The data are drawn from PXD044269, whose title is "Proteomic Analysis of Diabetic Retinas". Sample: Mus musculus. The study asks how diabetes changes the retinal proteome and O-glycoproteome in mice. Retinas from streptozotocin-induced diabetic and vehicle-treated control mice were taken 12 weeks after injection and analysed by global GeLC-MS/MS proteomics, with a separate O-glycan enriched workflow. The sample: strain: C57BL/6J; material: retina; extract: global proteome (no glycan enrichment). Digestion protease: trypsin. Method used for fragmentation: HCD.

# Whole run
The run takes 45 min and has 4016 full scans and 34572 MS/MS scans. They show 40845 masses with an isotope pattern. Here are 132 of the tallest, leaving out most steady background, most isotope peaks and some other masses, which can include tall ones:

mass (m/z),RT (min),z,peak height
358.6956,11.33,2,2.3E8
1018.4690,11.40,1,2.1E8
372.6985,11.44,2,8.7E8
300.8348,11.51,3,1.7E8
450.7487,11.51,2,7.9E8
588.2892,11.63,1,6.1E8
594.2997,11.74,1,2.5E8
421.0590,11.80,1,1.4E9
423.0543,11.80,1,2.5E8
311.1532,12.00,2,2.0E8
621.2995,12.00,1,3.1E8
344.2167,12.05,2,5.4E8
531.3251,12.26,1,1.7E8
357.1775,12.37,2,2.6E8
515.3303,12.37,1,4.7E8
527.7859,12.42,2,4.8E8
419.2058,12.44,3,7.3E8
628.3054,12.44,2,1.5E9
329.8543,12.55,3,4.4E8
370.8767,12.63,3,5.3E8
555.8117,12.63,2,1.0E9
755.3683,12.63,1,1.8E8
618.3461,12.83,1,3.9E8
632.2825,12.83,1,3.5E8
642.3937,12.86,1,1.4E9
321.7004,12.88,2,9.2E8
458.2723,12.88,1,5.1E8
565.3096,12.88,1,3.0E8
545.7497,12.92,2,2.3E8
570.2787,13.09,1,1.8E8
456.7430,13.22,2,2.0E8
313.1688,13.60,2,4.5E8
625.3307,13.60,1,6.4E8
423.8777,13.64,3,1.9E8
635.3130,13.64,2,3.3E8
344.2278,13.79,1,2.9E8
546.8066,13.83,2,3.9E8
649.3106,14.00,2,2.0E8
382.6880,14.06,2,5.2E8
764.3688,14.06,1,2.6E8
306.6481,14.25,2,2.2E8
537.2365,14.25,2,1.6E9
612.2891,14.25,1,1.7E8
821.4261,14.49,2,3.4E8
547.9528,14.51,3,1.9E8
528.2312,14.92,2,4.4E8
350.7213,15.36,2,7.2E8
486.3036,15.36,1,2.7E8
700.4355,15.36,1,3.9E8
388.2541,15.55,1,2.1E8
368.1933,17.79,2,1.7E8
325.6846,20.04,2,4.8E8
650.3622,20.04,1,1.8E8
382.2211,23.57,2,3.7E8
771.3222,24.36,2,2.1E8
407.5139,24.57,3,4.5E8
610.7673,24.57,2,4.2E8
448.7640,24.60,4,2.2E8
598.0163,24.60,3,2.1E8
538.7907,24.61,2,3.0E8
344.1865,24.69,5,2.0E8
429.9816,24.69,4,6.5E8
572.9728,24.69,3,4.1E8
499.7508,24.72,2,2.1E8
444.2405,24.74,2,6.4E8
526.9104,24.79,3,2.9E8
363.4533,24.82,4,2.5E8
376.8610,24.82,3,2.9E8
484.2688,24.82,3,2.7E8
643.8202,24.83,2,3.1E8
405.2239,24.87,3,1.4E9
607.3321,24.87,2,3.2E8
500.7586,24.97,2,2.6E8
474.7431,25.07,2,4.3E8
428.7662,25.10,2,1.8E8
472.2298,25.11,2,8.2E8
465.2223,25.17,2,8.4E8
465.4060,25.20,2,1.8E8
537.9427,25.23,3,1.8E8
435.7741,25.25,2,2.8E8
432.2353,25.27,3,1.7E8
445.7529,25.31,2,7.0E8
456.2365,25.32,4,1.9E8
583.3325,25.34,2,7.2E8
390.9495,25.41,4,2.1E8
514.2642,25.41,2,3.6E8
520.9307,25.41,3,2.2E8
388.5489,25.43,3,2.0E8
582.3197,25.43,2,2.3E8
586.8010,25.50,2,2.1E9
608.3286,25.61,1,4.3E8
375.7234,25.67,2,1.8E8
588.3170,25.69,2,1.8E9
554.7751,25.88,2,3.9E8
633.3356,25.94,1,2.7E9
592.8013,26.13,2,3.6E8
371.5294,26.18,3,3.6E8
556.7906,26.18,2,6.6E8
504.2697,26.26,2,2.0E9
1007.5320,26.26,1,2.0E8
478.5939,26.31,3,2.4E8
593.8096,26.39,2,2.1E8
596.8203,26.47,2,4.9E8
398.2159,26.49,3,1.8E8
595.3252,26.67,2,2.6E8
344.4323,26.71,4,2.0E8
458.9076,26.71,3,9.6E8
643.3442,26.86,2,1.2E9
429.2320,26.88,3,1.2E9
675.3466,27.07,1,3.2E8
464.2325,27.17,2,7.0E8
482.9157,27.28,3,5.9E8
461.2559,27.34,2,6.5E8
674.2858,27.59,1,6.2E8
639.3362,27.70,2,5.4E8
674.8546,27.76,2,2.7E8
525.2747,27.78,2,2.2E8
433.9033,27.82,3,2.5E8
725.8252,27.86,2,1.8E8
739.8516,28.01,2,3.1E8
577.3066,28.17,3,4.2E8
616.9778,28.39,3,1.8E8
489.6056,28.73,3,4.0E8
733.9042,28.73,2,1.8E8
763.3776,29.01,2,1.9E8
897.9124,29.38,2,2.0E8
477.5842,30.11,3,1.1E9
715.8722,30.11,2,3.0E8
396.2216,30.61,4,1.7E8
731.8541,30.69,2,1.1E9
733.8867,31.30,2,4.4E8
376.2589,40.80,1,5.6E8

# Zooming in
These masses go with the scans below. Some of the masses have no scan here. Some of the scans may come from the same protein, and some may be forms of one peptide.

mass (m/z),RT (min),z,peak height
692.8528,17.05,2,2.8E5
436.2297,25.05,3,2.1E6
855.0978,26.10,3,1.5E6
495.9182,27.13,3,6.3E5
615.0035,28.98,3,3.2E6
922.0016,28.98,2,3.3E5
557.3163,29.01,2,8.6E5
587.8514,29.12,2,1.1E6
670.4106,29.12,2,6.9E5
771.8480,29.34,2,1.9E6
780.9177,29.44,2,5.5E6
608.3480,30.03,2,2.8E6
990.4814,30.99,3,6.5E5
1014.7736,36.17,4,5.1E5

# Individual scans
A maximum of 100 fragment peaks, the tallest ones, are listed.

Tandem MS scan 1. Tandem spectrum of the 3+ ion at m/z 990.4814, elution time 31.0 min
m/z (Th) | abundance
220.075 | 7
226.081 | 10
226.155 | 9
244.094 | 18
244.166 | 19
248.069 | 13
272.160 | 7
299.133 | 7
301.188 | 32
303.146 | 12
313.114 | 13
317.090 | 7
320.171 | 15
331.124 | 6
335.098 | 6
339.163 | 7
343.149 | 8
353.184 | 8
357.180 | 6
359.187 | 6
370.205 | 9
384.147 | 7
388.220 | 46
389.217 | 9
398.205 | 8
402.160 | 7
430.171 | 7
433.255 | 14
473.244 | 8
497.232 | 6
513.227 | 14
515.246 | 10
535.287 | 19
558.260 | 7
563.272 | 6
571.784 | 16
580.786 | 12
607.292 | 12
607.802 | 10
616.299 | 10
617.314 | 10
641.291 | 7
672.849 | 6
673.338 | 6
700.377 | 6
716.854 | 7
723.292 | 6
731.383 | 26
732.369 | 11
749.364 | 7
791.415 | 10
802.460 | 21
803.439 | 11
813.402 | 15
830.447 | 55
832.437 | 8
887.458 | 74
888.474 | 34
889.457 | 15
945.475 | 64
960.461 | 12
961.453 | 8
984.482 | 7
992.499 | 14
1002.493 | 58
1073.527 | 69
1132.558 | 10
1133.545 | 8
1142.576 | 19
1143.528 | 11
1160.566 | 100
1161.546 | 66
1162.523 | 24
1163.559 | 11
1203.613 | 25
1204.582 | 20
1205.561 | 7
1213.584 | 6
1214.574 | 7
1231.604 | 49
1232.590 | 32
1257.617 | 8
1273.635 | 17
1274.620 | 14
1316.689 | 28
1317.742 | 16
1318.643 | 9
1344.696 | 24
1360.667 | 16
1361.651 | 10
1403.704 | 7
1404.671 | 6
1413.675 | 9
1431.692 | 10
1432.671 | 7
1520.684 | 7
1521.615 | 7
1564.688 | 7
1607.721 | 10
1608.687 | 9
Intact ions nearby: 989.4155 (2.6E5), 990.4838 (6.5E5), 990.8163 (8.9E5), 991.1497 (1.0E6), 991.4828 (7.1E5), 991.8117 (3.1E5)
Potential peptides: not identified

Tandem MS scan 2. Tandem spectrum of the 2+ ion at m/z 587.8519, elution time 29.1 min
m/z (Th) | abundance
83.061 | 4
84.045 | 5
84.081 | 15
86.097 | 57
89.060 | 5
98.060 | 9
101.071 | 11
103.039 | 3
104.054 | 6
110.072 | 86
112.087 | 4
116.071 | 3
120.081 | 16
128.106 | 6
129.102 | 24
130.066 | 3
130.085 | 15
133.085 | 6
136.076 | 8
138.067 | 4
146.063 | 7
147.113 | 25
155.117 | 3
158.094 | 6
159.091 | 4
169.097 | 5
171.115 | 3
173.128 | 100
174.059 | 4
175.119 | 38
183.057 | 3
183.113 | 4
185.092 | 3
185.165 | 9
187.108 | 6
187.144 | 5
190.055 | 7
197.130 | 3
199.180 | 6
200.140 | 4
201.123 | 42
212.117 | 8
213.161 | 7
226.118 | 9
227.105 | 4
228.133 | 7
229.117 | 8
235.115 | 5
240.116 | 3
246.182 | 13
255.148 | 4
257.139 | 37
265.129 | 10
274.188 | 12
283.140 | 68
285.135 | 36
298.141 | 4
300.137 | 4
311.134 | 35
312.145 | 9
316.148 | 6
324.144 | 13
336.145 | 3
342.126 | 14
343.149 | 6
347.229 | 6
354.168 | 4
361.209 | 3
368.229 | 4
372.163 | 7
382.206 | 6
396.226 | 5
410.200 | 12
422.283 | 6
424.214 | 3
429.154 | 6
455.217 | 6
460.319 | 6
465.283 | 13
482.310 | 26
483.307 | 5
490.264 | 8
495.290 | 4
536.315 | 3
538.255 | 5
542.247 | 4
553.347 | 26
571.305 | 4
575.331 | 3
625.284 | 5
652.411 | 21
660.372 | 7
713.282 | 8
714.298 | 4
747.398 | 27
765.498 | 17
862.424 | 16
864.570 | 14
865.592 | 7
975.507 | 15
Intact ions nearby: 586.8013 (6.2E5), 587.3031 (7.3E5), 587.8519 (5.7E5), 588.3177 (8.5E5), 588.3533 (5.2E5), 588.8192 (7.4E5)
Potential peptides:
  GD(-18.01)GVVLVAPPLR (fairly confident, 85%)
  another sequence or form (doubtful, 15%)
Source protein: U6 snRNA-associated Sm-like protein LSm3 (Lsm3, P62311)
Marked peaks: 86.097 = immonium L/I, 112.087 = immonium R-NH3, 158.094 = y1-NH3, 175.119 = y1, 283.140 = a4, 311.134 = b4, 368.229 = y3-NH3, 382.206 = a5, 410.200 = b5, 465.283 = y4-NH3, 482.310 = y4, 536.315 = y5-NH3, 553.347 = y5, 652.411 = y6, 765.498 = y7, 864.570 = y8

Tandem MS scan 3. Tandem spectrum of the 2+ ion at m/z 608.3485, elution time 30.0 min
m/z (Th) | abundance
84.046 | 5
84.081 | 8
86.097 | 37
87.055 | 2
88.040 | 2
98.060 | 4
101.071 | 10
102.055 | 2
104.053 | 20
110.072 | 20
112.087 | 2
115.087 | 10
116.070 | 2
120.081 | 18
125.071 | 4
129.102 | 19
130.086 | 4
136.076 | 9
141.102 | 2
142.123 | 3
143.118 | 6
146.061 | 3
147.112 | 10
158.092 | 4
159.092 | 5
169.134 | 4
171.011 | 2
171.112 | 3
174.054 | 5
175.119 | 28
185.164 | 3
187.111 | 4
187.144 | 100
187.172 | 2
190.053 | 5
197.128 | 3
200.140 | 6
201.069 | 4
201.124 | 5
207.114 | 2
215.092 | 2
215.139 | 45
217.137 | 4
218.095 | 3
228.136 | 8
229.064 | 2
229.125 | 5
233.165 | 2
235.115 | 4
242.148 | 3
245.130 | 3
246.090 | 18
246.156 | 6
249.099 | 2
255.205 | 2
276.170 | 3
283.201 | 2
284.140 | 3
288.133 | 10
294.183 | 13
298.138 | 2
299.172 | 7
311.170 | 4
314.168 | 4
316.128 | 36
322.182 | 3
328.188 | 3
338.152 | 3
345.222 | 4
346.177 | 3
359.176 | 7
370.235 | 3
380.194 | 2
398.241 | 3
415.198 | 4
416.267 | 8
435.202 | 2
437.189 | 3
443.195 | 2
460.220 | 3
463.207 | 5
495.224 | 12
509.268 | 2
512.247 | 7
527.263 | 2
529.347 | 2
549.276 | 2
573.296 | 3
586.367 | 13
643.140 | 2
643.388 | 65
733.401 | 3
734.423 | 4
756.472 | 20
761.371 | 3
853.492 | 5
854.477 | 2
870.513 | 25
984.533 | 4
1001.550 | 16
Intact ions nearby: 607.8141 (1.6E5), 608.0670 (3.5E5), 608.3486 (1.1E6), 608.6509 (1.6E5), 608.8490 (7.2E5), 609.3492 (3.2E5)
Potential peptides:
  TLMNLGGLAVAR (confident, 99%)
Source protein: Transgelin-2 (Tagln2, Q9WVA4)
Marked peaks: 86.097 = immonium L/I, 87.055 = immonium N, 104.053 = immonium M, 112.087 = immonium R-NH3, 143.118 = internal LG-CO, 158.092 = y1-NH3, 171.112 = internal LG, 175.119 = y1, 187.144 = a2, 197.128 = b2-H2O, 200.140 = internal NL-CO, 215.139 = b2, 217.137 = internal LM-CO, 218.095 = internal MN-CO, 228.136 = internal NL, 229.125 = y2-NH3, 242.148 = internal GLA, 245.130 = internal LM, 246.090 = internal MN, 246.156 = y2, 299.172 = internal GGLA, 345.222 = y3, 346.177 = b3, 359.176 = internal LMN, 416.267 = y4, 443.195 = b4-NH3, 460.220 = b4, 529.347 = y5, 586.367 = y6, 643.388 = y7, 756.472 = y8, 853.492 = y9-NH3, 870.513 = y9, 984.533 = y10-NH3, 1001.550 = y10

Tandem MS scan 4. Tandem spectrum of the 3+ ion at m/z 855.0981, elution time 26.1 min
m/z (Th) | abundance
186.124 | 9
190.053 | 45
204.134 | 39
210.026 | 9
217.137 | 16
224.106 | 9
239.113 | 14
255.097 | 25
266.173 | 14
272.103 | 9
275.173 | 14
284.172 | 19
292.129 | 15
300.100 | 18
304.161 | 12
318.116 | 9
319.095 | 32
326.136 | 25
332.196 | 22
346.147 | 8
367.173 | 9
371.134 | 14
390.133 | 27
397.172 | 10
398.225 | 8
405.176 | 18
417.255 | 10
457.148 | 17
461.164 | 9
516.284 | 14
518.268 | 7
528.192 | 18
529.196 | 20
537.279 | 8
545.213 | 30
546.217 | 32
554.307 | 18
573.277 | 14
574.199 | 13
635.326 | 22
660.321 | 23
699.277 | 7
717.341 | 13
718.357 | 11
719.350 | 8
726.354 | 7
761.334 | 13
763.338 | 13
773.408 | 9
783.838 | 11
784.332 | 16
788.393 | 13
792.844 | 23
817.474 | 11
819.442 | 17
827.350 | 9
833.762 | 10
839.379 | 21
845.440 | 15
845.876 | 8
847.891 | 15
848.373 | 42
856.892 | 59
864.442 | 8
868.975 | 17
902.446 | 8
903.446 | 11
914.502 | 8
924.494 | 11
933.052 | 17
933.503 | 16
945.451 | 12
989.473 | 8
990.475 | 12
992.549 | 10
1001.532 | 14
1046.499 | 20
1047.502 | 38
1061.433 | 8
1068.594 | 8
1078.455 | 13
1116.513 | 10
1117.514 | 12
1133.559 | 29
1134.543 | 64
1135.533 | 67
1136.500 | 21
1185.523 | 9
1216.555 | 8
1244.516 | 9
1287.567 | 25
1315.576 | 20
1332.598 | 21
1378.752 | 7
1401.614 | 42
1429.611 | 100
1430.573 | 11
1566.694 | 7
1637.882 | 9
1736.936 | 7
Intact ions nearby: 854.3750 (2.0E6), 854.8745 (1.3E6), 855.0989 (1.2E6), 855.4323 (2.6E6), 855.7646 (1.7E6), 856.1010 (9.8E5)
Potential peptides:
  (+42.01)-M(+15.99)EAATHQVGMAGPRPVVLSGPSGAGK (confident, 99%)
Source protein: Guanylate kinase (Guk1, E9Q7K1)
Marked peaks: 186.124 = y2-H2O, 190.053 = b1, 204.134 = y2, 255.097 = b2-CH4SO, 275.173 = y3, 319.095 = b2, 326.136 = b3-CH4SO, 332.196 = y4, 390.133 = b3, 397.172 = b4-CH4SO, 461.164 = b4, 516.284 = y6, 660.321 = y8, 699.277 = b6, 763.338 = b7-CH4SO, 773.408 = y9, 819.442 = y18 2+, 827.350 = b7, 833.762 = parent-CH4SO 3+, 868.975 = y19 2+, 924.494 = y20-NH3 2+, 992.549 = y21-H2O 2+, 1001.532 = y21 2+, 1068.594 = y12, 1185.523 = b11, 1637.882 = y18, 1736.936 = y19

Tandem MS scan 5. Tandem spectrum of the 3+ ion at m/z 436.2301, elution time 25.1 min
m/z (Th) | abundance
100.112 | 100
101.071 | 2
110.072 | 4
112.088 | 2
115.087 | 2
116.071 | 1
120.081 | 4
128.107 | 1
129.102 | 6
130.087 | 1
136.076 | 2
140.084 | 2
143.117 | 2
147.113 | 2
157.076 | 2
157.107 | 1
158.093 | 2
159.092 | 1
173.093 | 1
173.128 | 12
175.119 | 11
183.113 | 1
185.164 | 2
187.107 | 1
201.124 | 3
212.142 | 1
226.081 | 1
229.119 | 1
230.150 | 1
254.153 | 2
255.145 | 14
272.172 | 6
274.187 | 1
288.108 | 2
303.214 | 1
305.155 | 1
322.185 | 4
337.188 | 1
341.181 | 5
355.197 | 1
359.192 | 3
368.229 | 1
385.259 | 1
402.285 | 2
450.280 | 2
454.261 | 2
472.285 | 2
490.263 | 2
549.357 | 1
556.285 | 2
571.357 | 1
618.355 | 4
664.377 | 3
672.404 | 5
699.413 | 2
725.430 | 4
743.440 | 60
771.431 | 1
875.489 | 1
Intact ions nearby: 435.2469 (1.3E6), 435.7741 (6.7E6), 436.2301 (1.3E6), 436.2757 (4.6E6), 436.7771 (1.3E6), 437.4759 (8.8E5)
Potential peptides:
  ENQTAVDVFKR (fairly confident, 90%)
Source protein: GTP-binding protein Rheb (Rheb, Q921J2)
Marked peaks: 101.071 = immonium Q, 112.088 = immonium R-NH3, 120.081 = immonium F, 157.107 = y1-H2O, 158.093 = y1-NH3, 175.119 = y1, 226.081 = b2-H2O, 303.214 = y2, 450.280 = y3, 664.377 = y5

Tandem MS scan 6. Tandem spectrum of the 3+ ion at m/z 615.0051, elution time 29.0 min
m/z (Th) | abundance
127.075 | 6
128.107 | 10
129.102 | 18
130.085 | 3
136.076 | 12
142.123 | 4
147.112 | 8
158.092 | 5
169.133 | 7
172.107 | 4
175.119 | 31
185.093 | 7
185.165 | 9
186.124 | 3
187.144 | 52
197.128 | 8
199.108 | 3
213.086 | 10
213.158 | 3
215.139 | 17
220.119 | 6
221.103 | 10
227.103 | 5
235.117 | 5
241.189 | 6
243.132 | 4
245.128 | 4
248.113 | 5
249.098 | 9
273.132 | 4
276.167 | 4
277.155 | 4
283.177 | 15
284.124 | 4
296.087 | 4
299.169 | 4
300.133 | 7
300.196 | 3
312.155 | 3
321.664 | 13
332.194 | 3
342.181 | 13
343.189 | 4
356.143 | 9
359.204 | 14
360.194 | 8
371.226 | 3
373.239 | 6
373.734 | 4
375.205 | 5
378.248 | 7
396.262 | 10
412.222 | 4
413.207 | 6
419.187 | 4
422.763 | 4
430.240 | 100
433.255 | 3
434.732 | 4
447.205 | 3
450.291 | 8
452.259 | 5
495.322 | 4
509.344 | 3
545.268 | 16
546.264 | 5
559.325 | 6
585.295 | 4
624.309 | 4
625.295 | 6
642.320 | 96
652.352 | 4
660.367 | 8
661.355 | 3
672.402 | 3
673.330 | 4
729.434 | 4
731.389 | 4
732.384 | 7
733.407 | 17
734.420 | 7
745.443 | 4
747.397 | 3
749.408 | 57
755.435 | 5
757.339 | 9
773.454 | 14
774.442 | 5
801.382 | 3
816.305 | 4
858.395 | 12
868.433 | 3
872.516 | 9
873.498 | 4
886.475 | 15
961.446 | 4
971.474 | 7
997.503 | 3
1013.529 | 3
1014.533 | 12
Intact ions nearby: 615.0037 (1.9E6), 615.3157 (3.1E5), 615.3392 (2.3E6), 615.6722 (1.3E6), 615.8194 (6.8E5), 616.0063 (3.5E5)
Potential peptides:
  PGKLYTLVLTDPDAPSR (confident, 99%)
Source protein: Phosphatidylethanolamine-binding protein 1 (Pebp1, P70296)
Marked peaks: 136.076 = immonium Y, 158.092 = y1-NH3, 175.119 = y1, 185.093 = internal PS, 185.165 = internal LV-CO, 186.124 = internal GK, 187.144 = internal TL-CO, 197.128 = internal TL-H2O, 213.086 = internal DP, 213.158 = internal LV, 215.139 = internal TL, 245.128 = y2-NH3, 273.132 = y5 2+, 277.155 = internal LY, 283.177 = b3, 284.124 = internal PDA, 321.664 = y6 2+, 342.181 = y3-NH3, 359.204 = y3, 378.248 = b4-H2O, 396.262 = b4, 413.207 = y4-NH3, 430.240 = y4, 545.268 = y5, 559.325 = b5, 624.309 = y6-H2O, 625.295 = y6-NH3, 642.320 = y6, 660.367 = b6, 755.435 = b7-H2O, 757.339 = y7, 773.454 = b7, 858.395 = y8, 872.516 = b8, 971.474 = y9

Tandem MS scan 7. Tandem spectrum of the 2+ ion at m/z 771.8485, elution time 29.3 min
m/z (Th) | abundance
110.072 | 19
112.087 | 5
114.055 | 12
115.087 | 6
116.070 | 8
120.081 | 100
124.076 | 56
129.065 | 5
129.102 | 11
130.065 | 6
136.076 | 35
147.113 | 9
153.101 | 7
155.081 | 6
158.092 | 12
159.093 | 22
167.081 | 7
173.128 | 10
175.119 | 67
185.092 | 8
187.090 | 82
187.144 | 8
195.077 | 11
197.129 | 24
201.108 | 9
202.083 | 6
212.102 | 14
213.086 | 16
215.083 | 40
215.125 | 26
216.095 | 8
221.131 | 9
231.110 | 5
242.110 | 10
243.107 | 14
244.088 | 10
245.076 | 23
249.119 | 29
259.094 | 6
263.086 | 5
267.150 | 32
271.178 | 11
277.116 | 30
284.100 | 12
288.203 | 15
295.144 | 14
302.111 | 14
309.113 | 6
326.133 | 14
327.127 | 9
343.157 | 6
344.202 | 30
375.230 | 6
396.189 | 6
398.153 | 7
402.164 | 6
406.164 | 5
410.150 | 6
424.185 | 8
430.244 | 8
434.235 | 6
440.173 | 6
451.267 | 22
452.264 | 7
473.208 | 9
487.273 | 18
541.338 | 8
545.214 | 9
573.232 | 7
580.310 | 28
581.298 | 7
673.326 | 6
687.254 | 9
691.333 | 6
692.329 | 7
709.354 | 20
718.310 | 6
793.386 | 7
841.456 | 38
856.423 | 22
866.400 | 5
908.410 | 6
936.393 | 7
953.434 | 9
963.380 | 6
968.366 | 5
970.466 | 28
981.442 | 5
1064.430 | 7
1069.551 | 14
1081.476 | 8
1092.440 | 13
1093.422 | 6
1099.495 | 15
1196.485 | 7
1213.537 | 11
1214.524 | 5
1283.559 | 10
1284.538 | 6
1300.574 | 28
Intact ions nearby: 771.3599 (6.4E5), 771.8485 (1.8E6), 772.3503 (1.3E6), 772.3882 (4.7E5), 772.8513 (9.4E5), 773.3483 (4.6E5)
Potential peptides: no reliable match

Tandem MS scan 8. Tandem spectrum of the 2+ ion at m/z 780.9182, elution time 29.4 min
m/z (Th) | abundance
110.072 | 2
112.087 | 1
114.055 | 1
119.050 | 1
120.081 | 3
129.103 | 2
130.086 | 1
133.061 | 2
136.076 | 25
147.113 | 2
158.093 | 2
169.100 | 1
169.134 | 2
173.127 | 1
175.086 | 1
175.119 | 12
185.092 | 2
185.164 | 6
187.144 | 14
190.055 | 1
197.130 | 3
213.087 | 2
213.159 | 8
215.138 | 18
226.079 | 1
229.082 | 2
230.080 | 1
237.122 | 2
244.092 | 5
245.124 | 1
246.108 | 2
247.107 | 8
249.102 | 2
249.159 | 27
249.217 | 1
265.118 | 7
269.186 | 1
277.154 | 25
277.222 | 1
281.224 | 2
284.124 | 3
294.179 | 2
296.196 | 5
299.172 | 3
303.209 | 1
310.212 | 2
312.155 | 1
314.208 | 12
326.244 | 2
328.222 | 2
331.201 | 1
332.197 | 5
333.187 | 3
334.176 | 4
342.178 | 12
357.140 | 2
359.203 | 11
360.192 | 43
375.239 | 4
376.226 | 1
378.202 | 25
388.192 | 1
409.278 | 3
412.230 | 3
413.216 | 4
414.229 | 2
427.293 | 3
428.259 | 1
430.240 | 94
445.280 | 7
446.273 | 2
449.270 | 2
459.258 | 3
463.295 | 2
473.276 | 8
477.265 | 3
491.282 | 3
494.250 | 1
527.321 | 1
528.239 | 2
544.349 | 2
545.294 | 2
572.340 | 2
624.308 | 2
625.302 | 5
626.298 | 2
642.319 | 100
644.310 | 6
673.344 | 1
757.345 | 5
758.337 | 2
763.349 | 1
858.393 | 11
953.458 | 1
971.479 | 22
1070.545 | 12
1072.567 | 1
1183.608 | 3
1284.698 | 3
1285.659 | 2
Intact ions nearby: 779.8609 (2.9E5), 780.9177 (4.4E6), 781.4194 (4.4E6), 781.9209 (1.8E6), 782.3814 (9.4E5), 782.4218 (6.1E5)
Against scan 6, the neutral mass is about 282.17 Da lighter. The peaks in common include that scan's y1, y3, y4, y6, y7, y8 and y9. Moved by the same mass: that scan's b5 to 277.154 (b2 here), b6 to 378.202 (b3 here), b7 to 491.282 (b4 here).
Potential peptides:
  LYTLVLTDPDAPSR (confident, 99%)
Source protein: Phosphatidylethanolamine-binding protein 1 (Pebp1, P70296)
Marked peaks: 112.087 = immonium R-NH3, 136.076 = immonium Y, 158.093 = y1-NH3, 175.119 = y1, 185.092 = internal PS, 185.164 = internal LV-CO, 187.144 = internal TL-CO, 197.130 = internal TL-H2O, 213.087 = internal DP, 213.159 = internal LV, 215.138 = internal TL, 237.122 = internal YT-CO, 245.124 = y2-NH3, 247.107 = internal YT-H2O, 249.159 = a2, 265.118 = internal YT, 277.154 = b2, 284.124 = internal PDA, 296.196 = internal TLV-H2O, 314.208 = internal TLV, 326.244 = internal LVL, 342.178 = y3-NH3, 359.203 = y3, 360.192 = b3-H2O, 378.202 = b3, 412.230 = y4-H2O, 413.216 = y4-NH3, 427.293 = internal TLVL, 430.240 = y4, 473.276 = b4-H2O, 491.282 = b4, 528.239 = y5-NH3, 572.340 = b5-H2O, 624.308 = y6-H2O, 642.319 = y6, 757.345 = y7, 858.393 = y8, 953.458 = y9-H2O, 971.479 = y9, 1070.545 = y10

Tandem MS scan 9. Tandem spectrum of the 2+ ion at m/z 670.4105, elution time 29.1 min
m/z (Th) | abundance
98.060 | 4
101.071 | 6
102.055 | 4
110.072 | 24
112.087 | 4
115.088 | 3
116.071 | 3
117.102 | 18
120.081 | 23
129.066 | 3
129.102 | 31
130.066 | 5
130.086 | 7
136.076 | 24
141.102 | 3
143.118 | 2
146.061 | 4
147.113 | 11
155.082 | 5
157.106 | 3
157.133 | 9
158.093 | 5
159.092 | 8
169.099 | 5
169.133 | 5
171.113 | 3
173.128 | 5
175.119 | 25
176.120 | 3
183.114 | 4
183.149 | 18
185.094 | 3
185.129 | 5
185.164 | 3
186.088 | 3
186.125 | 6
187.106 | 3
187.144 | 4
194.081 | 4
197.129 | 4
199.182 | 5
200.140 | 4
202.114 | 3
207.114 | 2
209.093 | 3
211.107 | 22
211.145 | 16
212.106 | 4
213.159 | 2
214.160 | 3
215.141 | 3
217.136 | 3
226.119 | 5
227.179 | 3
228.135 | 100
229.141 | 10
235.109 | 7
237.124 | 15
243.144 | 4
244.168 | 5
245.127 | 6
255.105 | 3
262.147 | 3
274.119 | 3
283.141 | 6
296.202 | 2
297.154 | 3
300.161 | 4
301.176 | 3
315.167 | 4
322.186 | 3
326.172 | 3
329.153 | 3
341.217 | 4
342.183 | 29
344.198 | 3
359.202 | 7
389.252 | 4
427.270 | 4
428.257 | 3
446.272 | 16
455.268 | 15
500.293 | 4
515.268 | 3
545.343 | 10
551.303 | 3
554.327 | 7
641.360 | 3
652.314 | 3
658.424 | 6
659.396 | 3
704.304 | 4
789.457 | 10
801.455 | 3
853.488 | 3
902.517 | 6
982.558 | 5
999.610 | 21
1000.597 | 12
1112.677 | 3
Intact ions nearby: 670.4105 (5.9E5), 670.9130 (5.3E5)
Potential peptides:
  VQIPIMLVGNKK (confident, 99%)
Source protein: GTP-binding protein Rheb (Rheb, Q921J2)
Marked peaks: 101.071 = immonium Q, 129.102 = y1-H2O, 130.086 = y1-NH3, 147.113 = y1, 200.140 = a2, 211.107 = b2-NH3, 228.135 = b2, 341.217 = b3, 342.183 = internal PIM, 344.198 = internal MLV, 389.252 = y3, 446.272 = y4, 455.268 = internal IPIM, 545.343 = y5, 658.424 = y6, 789.457 = y7, 982.558 = y9-NH3, 999.610 = y9, 1112.677 = y10

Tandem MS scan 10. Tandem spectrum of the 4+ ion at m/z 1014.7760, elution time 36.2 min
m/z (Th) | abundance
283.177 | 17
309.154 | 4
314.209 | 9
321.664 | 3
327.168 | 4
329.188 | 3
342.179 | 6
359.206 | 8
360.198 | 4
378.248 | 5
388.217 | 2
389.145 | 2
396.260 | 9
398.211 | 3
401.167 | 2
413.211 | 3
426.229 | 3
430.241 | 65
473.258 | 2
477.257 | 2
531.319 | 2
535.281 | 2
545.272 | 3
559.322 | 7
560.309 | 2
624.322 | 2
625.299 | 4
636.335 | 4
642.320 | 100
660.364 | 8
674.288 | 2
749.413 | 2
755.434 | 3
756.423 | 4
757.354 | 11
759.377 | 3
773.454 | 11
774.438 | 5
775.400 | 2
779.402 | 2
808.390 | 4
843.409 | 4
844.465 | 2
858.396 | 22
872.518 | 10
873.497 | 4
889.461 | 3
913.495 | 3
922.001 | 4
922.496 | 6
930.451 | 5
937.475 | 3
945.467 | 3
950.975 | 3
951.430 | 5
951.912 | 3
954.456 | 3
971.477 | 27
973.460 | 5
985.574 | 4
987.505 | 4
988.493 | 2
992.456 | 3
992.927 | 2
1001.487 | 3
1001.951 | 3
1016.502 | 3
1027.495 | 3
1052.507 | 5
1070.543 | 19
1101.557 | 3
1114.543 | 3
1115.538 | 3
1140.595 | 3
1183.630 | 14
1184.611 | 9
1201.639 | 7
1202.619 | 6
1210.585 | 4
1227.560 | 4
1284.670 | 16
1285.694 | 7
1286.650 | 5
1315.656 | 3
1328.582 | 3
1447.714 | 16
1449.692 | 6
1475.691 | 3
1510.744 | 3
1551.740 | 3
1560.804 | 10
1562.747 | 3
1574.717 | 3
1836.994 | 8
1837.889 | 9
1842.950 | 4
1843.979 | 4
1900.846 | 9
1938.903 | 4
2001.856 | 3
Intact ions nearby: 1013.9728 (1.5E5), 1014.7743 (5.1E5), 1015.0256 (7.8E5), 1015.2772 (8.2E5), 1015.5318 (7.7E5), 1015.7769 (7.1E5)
Against scan 6, this peptide measures about 2213.08 Da heavier. The peaks in common include that scan's y3, y4, y5, y6, y6 2+, y7, y8 and y9.
Potential peptides:
  VLTPTQVM(+15.99)NRPSSISWDGLDPGKLYTLVLTDPDAPSR (fairly confident, 85%)
  another sequence or form (doubtful, 15%)
Source protein: Phosphatidylethanolamine-binding protein 1 (Pebp1, P70296)
Marked peaks: 283.177 = internal PGK, 309.154 = internal PTQ-H2O, 314.209 = b3, 321.664 = y6 2+, 327.168 = internal PTQ, 342.179 = y3-NH3, 359.206 = y3, 389.145 = internal SWD, 396.260 = internal PGKL, 401.167 = internal DGLD, 413.211 = y4-NH3, 430.241 = y4, 545.272 = y5, 559.322 = internal PGKLY, 624.322 = y6-H2O, 625.299 = y6-NH3, 642.320 = y6, 757.354 = y7, 858.396 = y8, 913.495 = y17-NH3 2+, 922.001 = y17 2+, 922.496 = y17 2+ isotope, 954.456 = y9-NH3, 971.477 = y9, 1070.543 = y10, 1183.630 = y11, 1284.670 = y12, 1447.714 = y13, 1560.804 = y14

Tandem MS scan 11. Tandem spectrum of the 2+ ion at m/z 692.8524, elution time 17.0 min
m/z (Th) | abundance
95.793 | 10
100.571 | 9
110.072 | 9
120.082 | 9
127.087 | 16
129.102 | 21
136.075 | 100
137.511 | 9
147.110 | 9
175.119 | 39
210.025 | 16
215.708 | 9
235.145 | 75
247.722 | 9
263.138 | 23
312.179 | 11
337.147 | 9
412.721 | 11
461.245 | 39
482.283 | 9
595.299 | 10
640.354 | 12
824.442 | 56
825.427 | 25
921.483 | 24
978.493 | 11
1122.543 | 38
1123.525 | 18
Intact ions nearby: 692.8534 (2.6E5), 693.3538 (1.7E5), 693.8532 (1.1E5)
Potential peptides:
  YVGSGPPSGTGLHR (confident, 99%)
Source protein: Phosphatidylethanolamine-binding protein 1 (Pebp1, P70296)
Marked peaks: 110.072 = immonium H, 136.075 = immonium Y, 175.119 = y1, 235.145 = a2, 263.138 = b2, 312.179 = y2, 412.721 = y8 2+, 461.245 = y9 2+, 482.283 = y4, 640.354 = y6, 824.442 = y8, 921.483 = y9, 978.493 = y10, 1122.543 = y12

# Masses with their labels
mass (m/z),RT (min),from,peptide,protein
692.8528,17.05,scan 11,YVGSGPPSGTGLHR,Pebp1
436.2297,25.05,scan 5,ENQTAVDVFKR,Rheb
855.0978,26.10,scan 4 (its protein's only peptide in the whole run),(+42.01)-M(+15.99)EAATHQVGMAGPRPVVLSGPSGAGK,Guk1 (rests on one peptide)
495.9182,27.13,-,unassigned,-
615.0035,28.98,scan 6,PGKLYTLVLTDPDAPSR,Pebp1
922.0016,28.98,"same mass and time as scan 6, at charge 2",PGKLYTLVLTDPDAPSR,Pebp1
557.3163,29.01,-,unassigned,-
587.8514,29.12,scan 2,GD(-18.01)GVVLVAPPLR,Lsm3
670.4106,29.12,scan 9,VQIPIMLVGNKK,Rheb
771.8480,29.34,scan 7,unassigned,-
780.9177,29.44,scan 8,LYTLVLTDPDAPSR,Pebp1
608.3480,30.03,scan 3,TLMNLGGLAVAR,Tagln2
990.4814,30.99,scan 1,unassigned,-
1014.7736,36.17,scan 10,VLTPTQVM(+15.99)NRPSSISWDGLDPGKLYTLVLTDPDAPSR,Pebp1

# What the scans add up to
- Scans 5 and 9: 2 peptides of GTP-binding protein Rheb (Rheb, Q921J2). These scans cover residues 110-121 and 152-162 of its 184 residues.
- Scans 6, 8, 10 and 11: 4 peptides of Phosphatidylethanolamine-binding protein 1 (Pebp1, P70296). These scans cover residues 40-76 and 106-119 of its 187 residues.